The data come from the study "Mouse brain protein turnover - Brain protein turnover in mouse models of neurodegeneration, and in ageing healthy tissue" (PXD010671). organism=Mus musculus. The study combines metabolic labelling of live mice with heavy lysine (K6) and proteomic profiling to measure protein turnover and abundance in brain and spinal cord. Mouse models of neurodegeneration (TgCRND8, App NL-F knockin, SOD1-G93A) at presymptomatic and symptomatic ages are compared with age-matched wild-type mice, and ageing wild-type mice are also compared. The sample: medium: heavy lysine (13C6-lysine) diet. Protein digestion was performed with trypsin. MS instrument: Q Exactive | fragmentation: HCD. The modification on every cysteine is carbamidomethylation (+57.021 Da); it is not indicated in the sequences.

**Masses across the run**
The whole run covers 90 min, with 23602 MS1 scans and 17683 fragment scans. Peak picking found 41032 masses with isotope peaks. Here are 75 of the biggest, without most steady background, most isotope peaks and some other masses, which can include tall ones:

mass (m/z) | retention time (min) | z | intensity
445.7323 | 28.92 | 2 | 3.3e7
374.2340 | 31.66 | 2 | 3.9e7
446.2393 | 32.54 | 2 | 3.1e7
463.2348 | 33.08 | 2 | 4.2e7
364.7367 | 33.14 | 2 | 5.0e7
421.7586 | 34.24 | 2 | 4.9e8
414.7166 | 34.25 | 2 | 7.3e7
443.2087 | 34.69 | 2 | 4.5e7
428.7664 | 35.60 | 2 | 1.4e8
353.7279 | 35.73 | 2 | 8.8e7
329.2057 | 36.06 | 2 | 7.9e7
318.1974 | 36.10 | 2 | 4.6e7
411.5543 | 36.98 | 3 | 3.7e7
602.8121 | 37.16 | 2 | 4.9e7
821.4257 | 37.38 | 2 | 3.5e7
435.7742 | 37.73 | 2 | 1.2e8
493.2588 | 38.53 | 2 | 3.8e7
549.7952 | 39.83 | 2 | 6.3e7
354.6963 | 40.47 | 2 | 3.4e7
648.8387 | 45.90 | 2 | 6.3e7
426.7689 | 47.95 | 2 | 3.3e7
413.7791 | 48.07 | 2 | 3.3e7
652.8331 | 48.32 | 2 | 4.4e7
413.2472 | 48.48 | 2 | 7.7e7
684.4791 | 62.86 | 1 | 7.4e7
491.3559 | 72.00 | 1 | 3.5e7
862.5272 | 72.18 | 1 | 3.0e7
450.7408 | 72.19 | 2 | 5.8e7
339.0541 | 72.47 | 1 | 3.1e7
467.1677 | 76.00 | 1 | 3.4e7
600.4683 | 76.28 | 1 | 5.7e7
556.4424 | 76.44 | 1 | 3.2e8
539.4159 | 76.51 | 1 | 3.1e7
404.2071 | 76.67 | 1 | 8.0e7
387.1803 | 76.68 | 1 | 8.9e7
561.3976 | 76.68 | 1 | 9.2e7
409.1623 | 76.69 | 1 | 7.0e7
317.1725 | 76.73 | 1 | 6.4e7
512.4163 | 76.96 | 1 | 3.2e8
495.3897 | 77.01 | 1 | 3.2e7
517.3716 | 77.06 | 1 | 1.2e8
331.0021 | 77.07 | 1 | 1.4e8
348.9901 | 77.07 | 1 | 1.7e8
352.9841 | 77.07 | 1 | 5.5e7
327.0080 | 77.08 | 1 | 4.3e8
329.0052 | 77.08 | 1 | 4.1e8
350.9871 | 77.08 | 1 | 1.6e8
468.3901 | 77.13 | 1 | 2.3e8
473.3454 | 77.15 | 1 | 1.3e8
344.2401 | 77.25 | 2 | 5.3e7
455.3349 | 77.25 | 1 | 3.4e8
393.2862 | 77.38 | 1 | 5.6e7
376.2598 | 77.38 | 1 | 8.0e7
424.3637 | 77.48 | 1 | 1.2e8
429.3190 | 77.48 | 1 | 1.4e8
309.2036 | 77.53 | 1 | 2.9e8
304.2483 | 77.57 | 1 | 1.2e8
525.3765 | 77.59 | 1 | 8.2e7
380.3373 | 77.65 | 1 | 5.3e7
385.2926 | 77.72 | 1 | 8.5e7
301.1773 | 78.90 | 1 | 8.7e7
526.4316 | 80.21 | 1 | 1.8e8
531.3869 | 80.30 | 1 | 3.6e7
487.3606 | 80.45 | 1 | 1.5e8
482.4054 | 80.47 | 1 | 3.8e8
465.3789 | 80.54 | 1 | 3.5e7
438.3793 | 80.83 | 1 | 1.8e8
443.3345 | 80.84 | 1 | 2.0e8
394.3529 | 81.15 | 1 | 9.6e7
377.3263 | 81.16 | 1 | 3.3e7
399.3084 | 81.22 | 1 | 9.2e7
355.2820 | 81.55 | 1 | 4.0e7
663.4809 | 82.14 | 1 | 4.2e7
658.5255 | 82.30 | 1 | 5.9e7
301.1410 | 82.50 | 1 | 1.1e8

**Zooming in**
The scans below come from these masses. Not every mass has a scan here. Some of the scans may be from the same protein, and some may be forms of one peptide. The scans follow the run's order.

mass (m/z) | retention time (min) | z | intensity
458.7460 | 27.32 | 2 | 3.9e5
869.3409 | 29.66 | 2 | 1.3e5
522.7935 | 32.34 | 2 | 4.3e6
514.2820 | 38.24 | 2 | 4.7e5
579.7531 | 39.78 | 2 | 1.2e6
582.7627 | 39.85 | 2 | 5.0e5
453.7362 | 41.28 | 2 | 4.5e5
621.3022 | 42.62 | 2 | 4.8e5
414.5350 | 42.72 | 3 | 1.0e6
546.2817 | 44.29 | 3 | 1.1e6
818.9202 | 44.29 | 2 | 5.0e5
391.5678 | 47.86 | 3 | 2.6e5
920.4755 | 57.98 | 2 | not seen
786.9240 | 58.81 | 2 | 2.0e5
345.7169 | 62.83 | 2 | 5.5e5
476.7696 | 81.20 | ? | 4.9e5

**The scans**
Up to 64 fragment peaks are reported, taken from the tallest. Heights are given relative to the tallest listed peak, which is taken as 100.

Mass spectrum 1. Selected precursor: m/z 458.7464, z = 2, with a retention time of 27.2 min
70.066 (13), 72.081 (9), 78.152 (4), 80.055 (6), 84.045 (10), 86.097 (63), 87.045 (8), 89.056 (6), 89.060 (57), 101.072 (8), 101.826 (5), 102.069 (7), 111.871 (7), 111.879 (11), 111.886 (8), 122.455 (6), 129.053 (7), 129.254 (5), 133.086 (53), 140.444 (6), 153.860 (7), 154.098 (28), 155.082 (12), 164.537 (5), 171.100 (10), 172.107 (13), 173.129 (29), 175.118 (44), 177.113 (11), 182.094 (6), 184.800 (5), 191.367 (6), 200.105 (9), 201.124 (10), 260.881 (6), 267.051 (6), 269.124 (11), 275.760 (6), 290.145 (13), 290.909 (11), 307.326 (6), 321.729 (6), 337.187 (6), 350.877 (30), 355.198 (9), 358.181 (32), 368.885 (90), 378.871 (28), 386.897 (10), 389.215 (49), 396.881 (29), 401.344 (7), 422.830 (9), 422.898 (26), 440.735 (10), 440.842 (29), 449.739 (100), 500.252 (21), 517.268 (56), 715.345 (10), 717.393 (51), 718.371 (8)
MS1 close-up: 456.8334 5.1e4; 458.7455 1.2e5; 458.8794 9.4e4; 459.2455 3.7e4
Putative peptide: QASLQVDR
ID confidence: 98%
Marked peaks:
immonium V: 72.081
immonium Q-17: 84.045
immonium L/I: 86.097
a1: 101.072
a2: 172.107
y1: 175.118
b2-18: 182.094
b2: 200.105
b3-18: 269.124
y2: 290.145
y3: 389.215
p-18^2+: 449.739
y4-17: 500.252
y4: 517.268
y6: 717.393

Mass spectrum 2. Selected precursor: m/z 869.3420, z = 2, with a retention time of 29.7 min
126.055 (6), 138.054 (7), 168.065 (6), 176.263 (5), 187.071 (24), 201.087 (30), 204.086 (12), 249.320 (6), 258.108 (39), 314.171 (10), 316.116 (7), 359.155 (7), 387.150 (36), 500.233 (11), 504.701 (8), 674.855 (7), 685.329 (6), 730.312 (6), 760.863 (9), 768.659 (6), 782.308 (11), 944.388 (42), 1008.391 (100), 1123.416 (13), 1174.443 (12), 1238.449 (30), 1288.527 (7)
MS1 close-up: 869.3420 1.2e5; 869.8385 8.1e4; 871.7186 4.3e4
Putative peptide: ADAELDDPESEDM[+15.9949]ER
ID confidence: 99%
Marked peaks:
b2: 187.071
AE internal: 201.087
b3: 258.108
AEL internal: 314.171
DAE internal: 316.116
a4: 359.155
b4: 387.150
b5: 500.233
y8^2+: 504.701
y8-64: 944.388
y8: 1008.391
y9: 1123.416
y10-64: 1174.443
y10: 1238.449

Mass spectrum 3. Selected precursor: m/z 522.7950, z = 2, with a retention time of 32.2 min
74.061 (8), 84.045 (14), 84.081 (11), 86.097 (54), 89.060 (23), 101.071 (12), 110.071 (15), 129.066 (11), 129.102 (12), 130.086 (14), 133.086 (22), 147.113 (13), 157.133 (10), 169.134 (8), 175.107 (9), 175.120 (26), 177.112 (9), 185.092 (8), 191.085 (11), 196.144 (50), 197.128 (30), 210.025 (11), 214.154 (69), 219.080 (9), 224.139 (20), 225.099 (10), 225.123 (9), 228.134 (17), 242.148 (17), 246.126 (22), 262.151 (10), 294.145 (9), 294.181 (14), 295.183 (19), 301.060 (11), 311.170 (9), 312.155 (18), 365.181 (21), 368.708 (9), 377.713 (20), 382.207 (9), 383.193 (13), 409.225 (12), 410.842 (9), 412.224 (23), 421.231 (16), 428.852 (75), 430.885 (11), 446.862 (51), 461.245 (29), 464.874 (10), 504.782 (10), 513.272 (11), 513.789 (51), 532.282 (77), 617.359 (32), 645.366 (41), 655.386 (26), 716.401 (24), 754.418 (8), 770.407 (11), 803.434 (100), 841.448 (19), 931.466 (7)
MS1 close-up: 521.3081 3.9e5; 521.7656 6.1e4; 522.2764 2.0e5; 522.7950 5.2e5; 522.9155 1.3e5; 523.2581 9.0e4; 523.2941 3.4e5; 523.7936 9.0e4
Putative peptide: QISAIATQGR
ID confidence: 99%
Marked peaks:
immonium T: 74.061
immonium Q-17: 84.045
immonium L/I: 86.097
a1: 101.071
y1: 175.120
a2: 214.154
b2-18: 224.139
b2-17: 225.123
b2: 242.148
b3-18: 311.170
b3-17: 312.155
b4-18: 382.207
b4-17: 383.193
y4: 461.245
p-18^2+: 513.789
y5: 532.282
y6: 645.366
y7: 716.401
y8: 803.434

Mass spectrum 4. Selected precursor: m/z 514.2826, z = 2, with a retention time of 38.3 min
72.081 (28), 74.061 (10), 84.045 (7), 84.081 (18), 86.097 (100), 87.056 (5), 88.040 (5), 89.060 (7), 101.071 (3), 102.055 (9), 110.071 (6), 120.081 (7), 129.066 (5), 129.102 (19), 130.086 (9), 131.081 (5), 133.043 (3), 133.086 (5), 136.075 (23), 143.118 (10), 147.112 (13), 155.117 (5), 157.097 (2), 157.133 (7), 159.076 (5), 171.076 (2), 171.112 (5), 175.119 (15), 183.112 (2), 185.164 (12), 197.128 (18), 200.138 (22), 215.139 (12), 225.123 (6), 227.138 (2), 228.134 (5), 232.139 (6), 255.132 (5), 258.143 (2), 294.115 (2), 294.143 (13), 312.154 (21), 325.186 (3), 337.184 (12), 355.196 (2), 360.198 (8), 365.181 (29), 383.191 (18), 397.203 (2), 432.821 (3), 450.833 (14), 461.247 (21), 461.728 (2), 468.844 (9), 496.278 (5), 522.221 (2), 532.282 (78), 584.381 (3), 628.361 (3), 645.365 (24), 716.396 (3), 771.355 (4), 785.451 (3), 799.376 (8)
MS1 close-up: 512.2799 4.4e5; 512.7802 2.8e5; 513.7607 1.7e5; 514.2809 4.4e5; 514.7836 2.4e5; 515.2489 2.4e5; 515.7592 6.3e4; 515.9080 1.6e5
Compared with scan 3, this peptide measures about 17.02 Da lighter. Recurring here: scan 3's y1, y4, y5, y6 and y7. Moved by the same mass: that scan's b2 to 225.123.
Putative peptide: [-17.0265]-QISAIATQGR
ID confidence: 99%
Marked peaks:
immonium T: 74.061
a1: 84.045
immonium L/I: 86.097
immonium Q: 101.071
SA-28 internal: 131.081
SA internal: 159.076
y1: 175.119
a2: 197.128
b2: 225.123
y2: 232.139
b3-18: 294.143
b3: 312.154
a4: 355.196
y3: 360.198
b4-18: 365.181
b4: 383.191
y4: 461.247
b5: 496.278
y5: 532.282
y6: 645.365
y7: 716.396

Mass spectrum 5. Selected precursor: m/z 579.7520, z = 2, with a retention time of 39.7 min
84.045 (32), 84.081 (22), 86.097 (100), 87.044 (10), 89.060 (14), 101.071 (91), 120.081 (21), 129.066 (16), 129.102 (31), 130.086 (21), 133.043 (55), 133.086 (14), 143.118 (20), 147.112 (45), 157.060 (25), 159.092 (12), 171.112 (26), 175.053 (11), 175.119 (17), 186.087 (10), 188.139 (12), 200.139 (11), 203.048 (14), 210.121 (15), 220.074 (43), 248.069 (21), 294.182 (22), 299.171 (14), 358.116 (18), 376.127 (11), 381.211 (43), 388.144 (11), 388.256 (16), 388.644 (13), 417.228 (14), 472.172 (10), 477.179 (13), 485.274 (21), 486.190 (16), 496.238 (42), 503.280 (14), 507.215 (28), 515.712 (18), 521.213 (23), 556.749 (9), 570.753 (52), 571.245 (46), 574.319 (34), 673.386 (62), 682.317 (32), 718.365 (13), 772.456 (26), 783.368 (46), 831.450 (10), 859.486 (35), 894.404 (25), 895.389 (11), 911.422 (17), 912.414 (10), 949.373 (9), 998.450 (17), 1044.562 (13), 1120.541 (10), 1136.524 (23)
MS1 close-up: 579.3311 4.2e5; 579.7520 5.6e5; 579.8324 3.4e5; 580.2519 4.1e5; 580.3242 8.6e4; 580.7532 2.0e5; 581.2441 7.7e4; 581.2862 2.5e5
Putative peptide: CSQTWDSFK
ID confidence: 99%
Marked peaks:
immonium Q-17: 84.045
immonium K-17: 84.081
immonium Q: 101.071
immonium F: 120.081
y1-18: 129.102
y1-17: 130.086
a1: 133.043
y1: 147.112
immonium W: 159.092
a2: 220.074
b2: 248.069
y2: 294.182
b3-18: 358.116
b3: 376.127
y3: 381.211
b4: 477.179
y4: 496.238
y5: 682.317
y6: 783.368
y7-17: 894.404
y7: 911.422
y8: 998.450
Another precursor seems to contribute: LGQSVVADQLK (2+), giving b2 171.112, b3 299.171, y3 388.256, b5 485.274, y4 503.280, y5 574.319, y6 673.386, y7 772.456, y8 859.486, y10 1044.562

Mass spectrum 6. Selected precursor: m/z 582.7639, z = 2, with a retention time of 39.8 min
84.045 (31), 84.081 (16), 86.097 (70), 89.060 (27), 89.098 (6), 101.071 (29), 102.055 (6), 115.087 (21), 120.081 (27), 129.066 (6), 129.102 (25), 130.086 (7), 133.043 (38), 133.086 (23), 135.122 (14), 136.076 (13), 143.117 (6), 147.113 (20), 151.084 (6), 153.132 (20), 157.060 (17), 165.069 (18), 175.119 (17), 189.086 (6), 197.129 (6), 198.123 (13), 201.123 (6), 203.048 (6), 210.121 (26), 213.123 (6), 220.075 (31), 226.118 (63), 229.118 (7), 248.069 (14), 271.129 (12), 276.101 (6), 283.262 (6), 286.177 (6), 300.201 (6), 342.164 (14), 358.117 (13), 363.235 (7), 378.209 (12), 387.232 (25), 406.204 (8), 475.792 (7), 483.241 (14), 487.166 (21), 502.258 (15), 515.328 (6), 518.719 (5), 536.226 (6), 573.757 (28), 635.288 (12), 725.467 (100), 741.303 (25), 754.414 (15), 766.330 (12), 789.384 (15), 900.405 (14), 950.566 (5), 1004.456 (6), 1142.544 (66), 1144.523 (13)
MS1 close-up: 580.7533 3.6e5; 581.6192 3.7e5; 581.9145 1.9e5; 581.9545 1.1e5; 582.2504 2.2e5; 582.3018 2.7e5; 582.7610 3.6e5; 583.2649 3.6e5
Relative to scan 5, this peptide measures about 6.02 Da heavier. Shared peaks include scan 5's b2. Moved by the same mass: scan 5's y1 to 153.132, y2 to 300.201, y3 to 387.232, y4 to 502.258, y6 to 789.384.
Putative peptide: CSQTWDSFK[+6.0201]
ID confidence: 85%
Also possible: something else, probability 15%
Marked peaks:
immonium Q-17: 84.045
immonium Q: 101.071
immonium F: 120.081
a1: 133.043
y1-18: 135.122
y1: 153.132
a2: 220.075
b2: 248.069
y2: 300.201
b3-18: 358.117
y3: 387.232
y4: 502.258
y6: 789.384

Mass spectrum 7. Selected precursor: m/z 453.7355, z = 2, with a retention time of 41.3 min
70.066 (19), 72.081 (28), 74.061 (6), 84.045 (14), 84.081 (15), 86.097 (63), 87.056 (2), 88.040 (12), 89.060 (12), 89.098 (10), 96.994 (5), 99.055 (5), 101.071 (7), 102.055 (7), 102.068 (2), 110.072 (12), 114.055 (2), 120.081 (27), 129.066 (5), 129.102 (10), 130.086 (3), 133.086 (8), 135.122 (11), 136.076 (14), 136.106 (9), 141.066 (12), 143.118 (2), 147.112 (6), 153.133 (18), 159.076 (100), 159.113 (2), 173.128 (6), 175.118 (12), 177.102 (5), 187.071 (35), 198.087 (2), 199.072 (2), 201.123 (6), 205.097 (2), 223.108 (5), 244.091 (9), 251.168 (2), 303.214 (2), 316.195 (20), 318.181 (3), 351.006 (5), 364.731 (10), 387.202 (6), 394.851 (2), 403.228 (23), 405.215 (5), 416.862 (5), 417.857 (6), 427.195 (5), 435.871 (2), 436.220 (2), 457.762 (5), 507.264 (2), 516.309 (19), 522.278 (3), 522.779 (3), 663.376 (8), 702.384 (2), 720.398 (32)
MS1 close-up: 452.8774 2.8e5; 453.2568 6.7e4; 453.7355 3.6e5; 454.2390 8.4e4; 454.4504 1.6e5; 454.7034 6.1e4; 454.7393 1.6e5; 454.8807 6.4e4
Putative peptide: DAGFLSYK[+6.0201]
ID confidence: 99%
Marked peaks:
immonium L/I: 86.097
a1: 88.040
AG-28 internal: 101.071
immonium F: 120.081
AG internal: 129.066
y1-18: 135.122
immonium Y: 136.076
y1-17: 136.106
y1: 153.133
a2: 159.076
LS-28 internal: 173.128
GF-28 internal: 177.102
b2: 187.071
LS internal: 201.123
GF internal: 205.097
b3: 244.091
y2: 316.195
GFL internal: 318.181
y3: 403.228
GFLS internal: 405.215
y4: 516.309
y5: 663.376
y6-18: 702.384
y6: 720.398

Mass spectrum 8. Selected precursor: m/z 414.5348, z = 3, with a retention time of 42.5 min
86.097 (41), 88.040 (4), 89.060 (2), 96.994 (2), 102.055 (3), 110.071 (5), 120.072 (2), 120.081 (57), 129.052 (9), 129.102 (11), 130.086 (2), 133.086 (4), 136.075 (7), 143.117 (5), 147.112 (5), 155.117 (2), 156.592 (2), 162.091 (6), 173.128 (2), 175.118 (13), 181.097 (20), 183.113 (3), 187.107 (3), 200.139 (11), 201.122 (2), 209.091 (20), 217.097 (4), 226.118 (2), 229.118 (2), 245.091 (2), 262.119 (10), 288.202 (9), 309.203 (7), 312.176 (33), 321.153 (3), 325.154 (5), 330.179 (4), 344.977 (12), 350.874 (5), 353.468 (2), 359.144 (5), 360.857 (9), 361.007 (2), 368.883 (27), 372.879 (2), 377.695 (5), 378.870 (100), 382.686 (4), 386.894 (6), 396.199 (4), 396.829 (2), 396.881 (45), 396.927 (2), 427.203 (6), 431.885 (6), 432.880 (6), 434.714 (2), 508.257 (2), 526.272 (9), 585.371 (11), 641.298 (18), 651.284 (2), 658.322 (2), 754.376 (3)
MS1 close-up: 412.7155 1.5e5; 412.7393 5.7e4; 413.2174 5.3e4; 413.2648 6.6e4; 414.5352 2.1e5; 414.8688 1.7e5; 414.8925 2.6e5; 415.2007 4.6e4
Putative peptide: EPFNIDVDHR
ID confidence: 99%
Marked peaks:
immonium L/I: 86.097
immonium D: 88.040
a1: 102.055
immonium H: 110.071
immonium F: 120.081
y2^2+: 156.592
y1: 175.118
b2-18: 209.091
y2: 312.176
y5^2+: 321.153
y6^2+: 377.695
y3: 427.203
y7^2+: 434.714
y4-18: 508.257
y4: 526.272
y5: 641.298
y6: 754.376

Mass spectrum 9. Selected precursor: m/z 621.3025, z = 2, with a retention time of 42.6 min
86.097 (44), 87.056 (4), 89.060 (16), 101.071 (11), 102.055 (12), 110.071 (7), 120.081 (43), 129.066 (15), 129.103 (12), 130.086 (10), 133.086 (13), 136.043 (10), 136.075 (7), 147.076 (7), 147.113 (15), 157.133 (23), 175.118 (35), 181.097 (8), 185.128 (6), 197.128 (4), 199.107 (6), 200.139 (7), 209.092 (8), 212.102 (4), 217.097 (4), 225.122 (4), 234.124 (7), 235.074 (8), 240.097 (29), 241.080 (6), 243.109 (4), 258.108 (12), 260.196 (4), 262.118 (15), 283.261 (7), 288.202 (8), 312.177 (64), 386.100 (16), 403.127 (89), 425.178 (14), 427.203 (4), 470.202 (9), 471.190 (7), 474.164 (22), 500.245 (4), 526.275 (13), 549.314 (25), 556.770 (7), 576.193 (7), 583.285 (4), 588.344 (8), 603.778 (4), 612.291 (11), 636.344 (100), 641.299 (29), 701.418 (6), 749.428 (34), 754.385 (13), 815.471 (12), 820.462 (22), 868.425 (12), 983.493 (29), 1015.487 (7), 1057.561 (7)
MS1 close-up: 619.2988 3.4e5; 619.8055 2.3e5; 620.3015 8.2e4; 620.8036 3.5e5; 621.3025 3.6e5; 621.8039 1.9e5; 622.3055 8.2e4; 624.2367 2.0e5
The same neutral mass as scan 8, at another charge and at about the same time. Shared peaks include that scan's y1, y2, y3, y4, y5 and y6.
Putative peptide: EPFNIDVDHR
ID confidence: 99%
Marked peaks:
immonium L/I: 86.097
immonium N: 87.056
a1: 102.055
immonium H: 110.071
immonium F: 120.081
y1: 175.118
a2: 199.107
b2-18: 209.092
y2: 312.177
y3: 427.203
b4-18: 470.202
b4-17: 471.190
y4: 526.275
y9^2+: 556.770
b5-18: 583.285
p-18^2+: 612.291
y5: 641.299
y6: 754.385
y7: 868.425
y8: 1015.487

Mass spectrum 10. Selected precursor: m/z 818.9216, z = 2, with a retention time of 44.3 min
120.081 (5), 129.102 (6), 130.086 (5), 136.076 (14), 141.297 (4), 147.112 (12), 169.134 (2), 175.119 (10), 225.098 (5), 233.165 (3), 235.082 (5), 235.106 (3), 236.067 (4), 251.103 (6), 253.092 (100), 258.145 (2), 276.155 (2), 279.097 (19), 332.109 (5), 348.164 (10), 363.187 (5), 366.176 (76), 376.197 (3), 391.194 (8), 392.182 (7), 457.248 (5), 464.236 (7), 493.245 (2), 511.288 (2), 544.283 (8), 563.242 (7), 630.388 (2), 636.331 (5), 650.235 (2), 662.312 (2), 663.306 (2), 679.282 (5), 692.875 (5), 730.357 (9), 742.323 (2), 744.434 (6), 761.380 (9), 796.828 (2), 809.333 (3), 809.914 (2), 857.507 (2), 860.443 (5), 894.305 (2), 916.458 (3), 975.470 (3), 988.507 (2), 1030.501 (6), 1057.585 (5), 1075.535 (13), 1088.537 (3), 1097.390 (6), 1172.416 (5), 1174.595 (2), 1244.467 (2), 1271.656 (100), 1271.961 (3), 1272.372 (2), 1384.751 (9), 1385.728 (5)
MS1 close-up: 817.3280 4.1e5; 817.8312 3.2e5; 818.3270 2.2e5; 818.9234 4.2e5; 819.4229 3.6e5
Putative peptide: DHLPVSQVVVGDTDR
ID confidence: 99%
Marked peaks:
y1: 175.119
a2: 225.098
b2-18: 235.082
b2: 253.092
DTD internal: 332.109
b3-18: 348.164
b3: 366.176
y3: 391.194
PVSQV internal: 511.288
b5-18: 544.283
y5: 563.242
y12^2+: 636.331
y6: 662.312
y13^2+: 692.875
y7: 761.380
p-18^2+: 809.914
y8: 860.443
y9: 988.507
y10: 1075.535
y11: 1174.595
y12: 1271.656
y13: 1384.751

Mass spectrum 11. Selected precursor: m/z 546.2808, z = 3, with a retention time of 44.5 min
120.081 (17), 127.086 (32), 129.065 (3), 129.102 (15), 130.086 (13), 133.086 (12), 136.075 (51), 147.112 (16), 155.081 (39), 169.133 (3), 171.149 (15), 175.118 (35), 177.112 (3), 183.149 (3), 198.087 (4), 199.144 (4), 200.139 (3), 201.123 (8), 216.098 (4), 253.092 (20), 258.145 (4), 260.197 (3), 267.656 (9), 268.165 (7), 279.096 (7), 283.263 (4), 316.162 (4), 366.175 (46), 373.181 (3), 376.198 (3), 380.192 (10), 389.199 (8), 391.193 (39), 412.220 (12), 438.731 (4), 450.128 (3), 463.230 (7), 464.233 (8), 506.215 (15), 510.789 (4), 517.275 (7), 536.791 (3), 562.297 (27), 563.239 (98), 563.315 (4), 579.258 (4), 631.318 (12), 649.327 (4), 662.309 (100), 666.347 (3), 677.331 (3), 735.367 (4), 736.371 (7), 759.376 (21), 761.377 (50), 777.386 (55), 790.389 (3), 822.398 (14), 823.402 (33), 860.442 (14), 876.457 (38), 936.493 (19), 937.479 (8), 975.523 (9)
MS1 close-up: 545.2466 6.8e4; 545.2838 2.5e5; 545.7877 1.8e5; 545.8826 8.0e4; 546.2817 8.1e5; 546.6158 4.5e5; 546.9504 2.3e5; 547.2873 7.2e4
The same neutral mass as scan 10, in a different charge state and at about the same time. Shared peaks include that scan's b2, b3, y1, y3, y5, y6, y7 and y8.
Putative peptide: DHLPVSQVVVGDTDR
ID confidence: 99%
Marked peaks:
VV-28 internal: 171.149
y1: 175.118
SQ-18 internal: 198.087
VV internal: 199.144
SQ internal: 216.098
b2: 253.092
b6-18^2+: 316.162
b3: 366.175
y3-18: 373.181
b7-18^2+: 380.192
b7^2+: 389.199
y3: 391.193
PVSQ internal: 412.220
b8^2+: 438.731
b4: 463.230
y4: 506.215
b5: 562.297
y5: 563.239
b6-18: 631.318
b6: 649.327
y6: 662.309
b7-18: 759.376
y7: 761.377
b7: 777.386
y8: 860.442
b8: 876.457
b9: 975.523

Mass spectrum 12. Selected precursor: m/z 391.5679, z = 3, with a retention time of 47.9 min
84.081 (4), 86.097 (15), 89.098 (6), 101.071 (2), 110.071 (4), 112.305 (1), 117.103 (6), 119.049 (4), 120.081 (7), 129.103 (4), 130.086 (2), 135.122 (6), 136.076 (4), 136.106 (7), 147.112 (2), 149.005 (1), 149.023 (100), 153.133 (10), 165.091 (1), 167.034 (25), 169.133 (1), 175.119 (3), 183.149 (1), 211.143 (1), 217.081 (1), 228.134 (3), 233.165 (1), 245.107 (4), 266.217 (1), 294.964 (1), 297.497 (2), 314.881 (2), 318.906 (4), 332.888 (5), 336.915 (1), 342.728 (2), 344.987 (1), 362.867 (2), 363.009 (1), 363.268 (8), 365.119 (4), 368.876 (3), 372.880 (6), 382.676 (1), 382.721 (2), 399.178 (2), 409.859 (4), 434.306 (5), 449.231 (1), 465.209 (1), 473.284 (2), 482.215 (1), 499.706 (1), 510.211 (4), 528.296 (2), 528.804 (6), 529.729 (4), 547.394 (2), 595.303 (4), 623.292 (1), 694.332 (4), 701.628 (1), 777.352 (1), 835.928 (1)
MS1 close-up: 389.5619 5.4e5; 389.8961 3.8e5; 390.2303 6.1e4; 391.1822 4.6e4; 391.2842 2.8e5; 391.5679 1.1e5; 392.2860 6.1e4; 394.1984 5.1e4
Putative peptide: VQFNHIAPLK[+6.0201]
ID confidence: 99%
Marked peaks:
immonium L/I: 86.097
immonium Q: 101.071
immonium H: 110.071
immonium F: 120.081
y1-18: 135.122
y1-17: 136.106
y1: 153.133
b2: 228.134
y2: 266.217
y6^2+: 342.728
y3: 363.268
FNH internal: 399.178
y4: 434.306
y8^2+: 473.284
y9-17^2+: 528.804
y5: 547.394

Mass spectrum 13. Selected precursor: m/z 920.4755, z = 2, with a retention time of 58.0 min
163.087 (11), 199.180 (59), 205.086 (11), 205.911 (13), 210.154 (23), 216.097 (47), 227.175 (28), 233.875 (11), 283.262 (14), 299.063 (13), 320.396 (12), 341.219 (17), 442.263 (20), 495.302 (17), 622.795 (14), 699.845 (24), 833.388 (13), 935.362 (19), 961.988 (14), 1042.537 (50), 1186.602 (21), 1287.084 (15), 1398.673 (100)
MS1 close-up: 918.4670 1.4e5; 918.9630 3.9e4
Putative peptide: LLNTPDGSPYTWWVGK[+6.0201]
ID confidence: 90%
Marked peaks:
a2: 199.180
y2: 210.154
NT internal: 216.097
b2: 227.175
b3: 341.219
b4: 442.263
y4: 495.302
y12^2+: 699.845
y8: 1042.537
y10: 1186.602
y12: 1398.673

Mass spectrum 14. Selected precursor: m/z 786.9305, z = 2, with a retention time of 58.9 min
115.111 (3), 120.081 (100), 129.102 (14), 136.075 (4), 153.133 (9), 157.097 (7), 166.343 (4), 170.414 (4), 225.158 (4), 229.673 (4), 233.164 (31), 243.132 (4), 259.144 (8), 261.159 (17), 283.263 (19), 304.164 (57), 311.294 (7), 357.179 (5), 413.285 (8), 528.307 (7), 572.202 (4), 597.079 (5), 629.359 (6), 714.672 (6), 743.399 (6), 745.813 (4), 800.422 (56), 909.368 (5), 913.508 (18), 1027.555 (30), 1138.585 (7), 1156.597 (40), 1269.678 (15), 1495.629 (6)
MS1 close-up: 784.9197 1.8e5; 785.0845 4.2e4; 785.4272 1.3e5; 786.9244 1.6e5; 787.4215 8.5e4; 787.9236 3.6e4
Putative peptide: GVFLENLGNTDFIK[+6.0201]
ID confidence: 90%
Marked peaks:
immonium F: 120.081
a2: 129.102
y1: 153.133
b2: 157.097
FL-28 internal: 233.164
LE internal: 243.132
FL internal: 261.159
b3: 304.164
LEN internal: 357.179
y3: 413.285
y4: 528.307
y5: 629.359
y6: 743.399
y7: 800.422
y8: 913.508
y9: 1027.555
y10-18: 1138.585
y10: 1156.597
y11: 1269.678

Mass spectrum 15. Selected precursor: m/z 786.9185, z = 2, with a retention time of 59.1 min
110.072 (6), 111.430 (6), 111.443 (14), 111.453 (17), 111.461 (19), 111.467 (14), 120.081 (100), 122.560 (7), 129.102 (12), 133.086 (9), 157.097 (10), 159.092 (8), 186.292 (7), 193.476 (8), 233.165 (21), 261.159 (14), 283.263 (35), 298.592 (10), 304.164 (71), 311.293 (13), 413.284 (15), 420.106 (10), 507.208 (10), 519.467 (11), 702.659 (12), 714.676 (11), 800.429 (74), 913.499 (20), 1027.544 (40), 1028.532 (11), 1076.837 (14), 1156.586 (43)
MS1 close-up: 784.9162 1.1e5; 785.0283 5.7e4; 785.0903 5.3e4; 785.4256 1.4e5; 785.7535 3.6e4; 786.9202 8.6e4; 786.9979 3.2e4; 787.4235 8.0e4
Same precursor as scan 14 and at about the same time. Recurring here: that scan's b2, b3, y3, y7, y8, y9 and y10.
Putative peptide: GVFLENLGNTDFIK[+6.0201]
ID confidence: 99%
Marked peaks:
immonium F: 120.081
a2: 129.102
b2: 157.097
FL-28 internal: 233.165
FL internal: 261.159
b3: 304.164
y3: 413.284
y7: 800.429
y8: 913.499
y9: 1027.544
y10: 1156.586

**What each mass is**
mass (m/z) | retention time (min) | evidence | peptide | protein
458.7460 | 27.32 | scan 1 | QASLQVDR | Cntnap2
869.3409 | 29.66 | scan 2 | ADAELDDPESEDM[+15.9949]ER | Cacna2d2
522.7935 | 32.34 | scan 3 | QISAIATQGR | Cntnap2
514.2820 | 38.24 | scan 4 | [-17.0265]-QISAIATQGR | Cntnap2
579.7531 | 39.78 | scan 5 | CSQTWDSFK | Cntnap2
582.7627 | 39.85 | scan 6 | CSQTWDSFK[+6.0201] | Cntnap2
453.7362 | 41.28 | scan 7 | DAGFLSYK[+6.0201] | Cntnap2
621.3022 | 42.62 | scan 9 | EPFNIDVDHR | Cntnap2
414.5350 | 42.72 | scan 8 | EPFNIDVDHR | Cntnap2
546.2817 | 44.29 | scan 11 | DHLPVSQVVVGDTDR | Cntnap2
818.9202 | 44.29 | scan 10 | DHLPVSQVVVGDTDR | Cntnap2
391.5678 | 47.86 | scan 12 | VQFNHIAPLK[+6.0201] | Cntnap2
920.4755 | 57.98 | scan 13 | LLNTPDGSPYTWWVGK[+6.0201] | Cntnap2
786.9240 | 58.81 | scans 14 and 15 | GVFLENLGNTDFIK[+6.0201] | Cntnap2
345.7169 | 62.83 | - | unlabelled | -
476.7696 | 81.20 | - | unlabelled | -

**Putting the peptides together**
- Scans 1, 3, 4, 5, 6, 7, 8, 9, 10, 11, 12, 13, 14 and 15: 9 peptides of Contactin-associated protein-like 2 (Cntnap2, Q9CPW0). These scans cover residues 94-103, 569-577, 695-710, 755-777, 834-847, 893-900, 1097-1106 and 1183-1192 of its 1332 residues.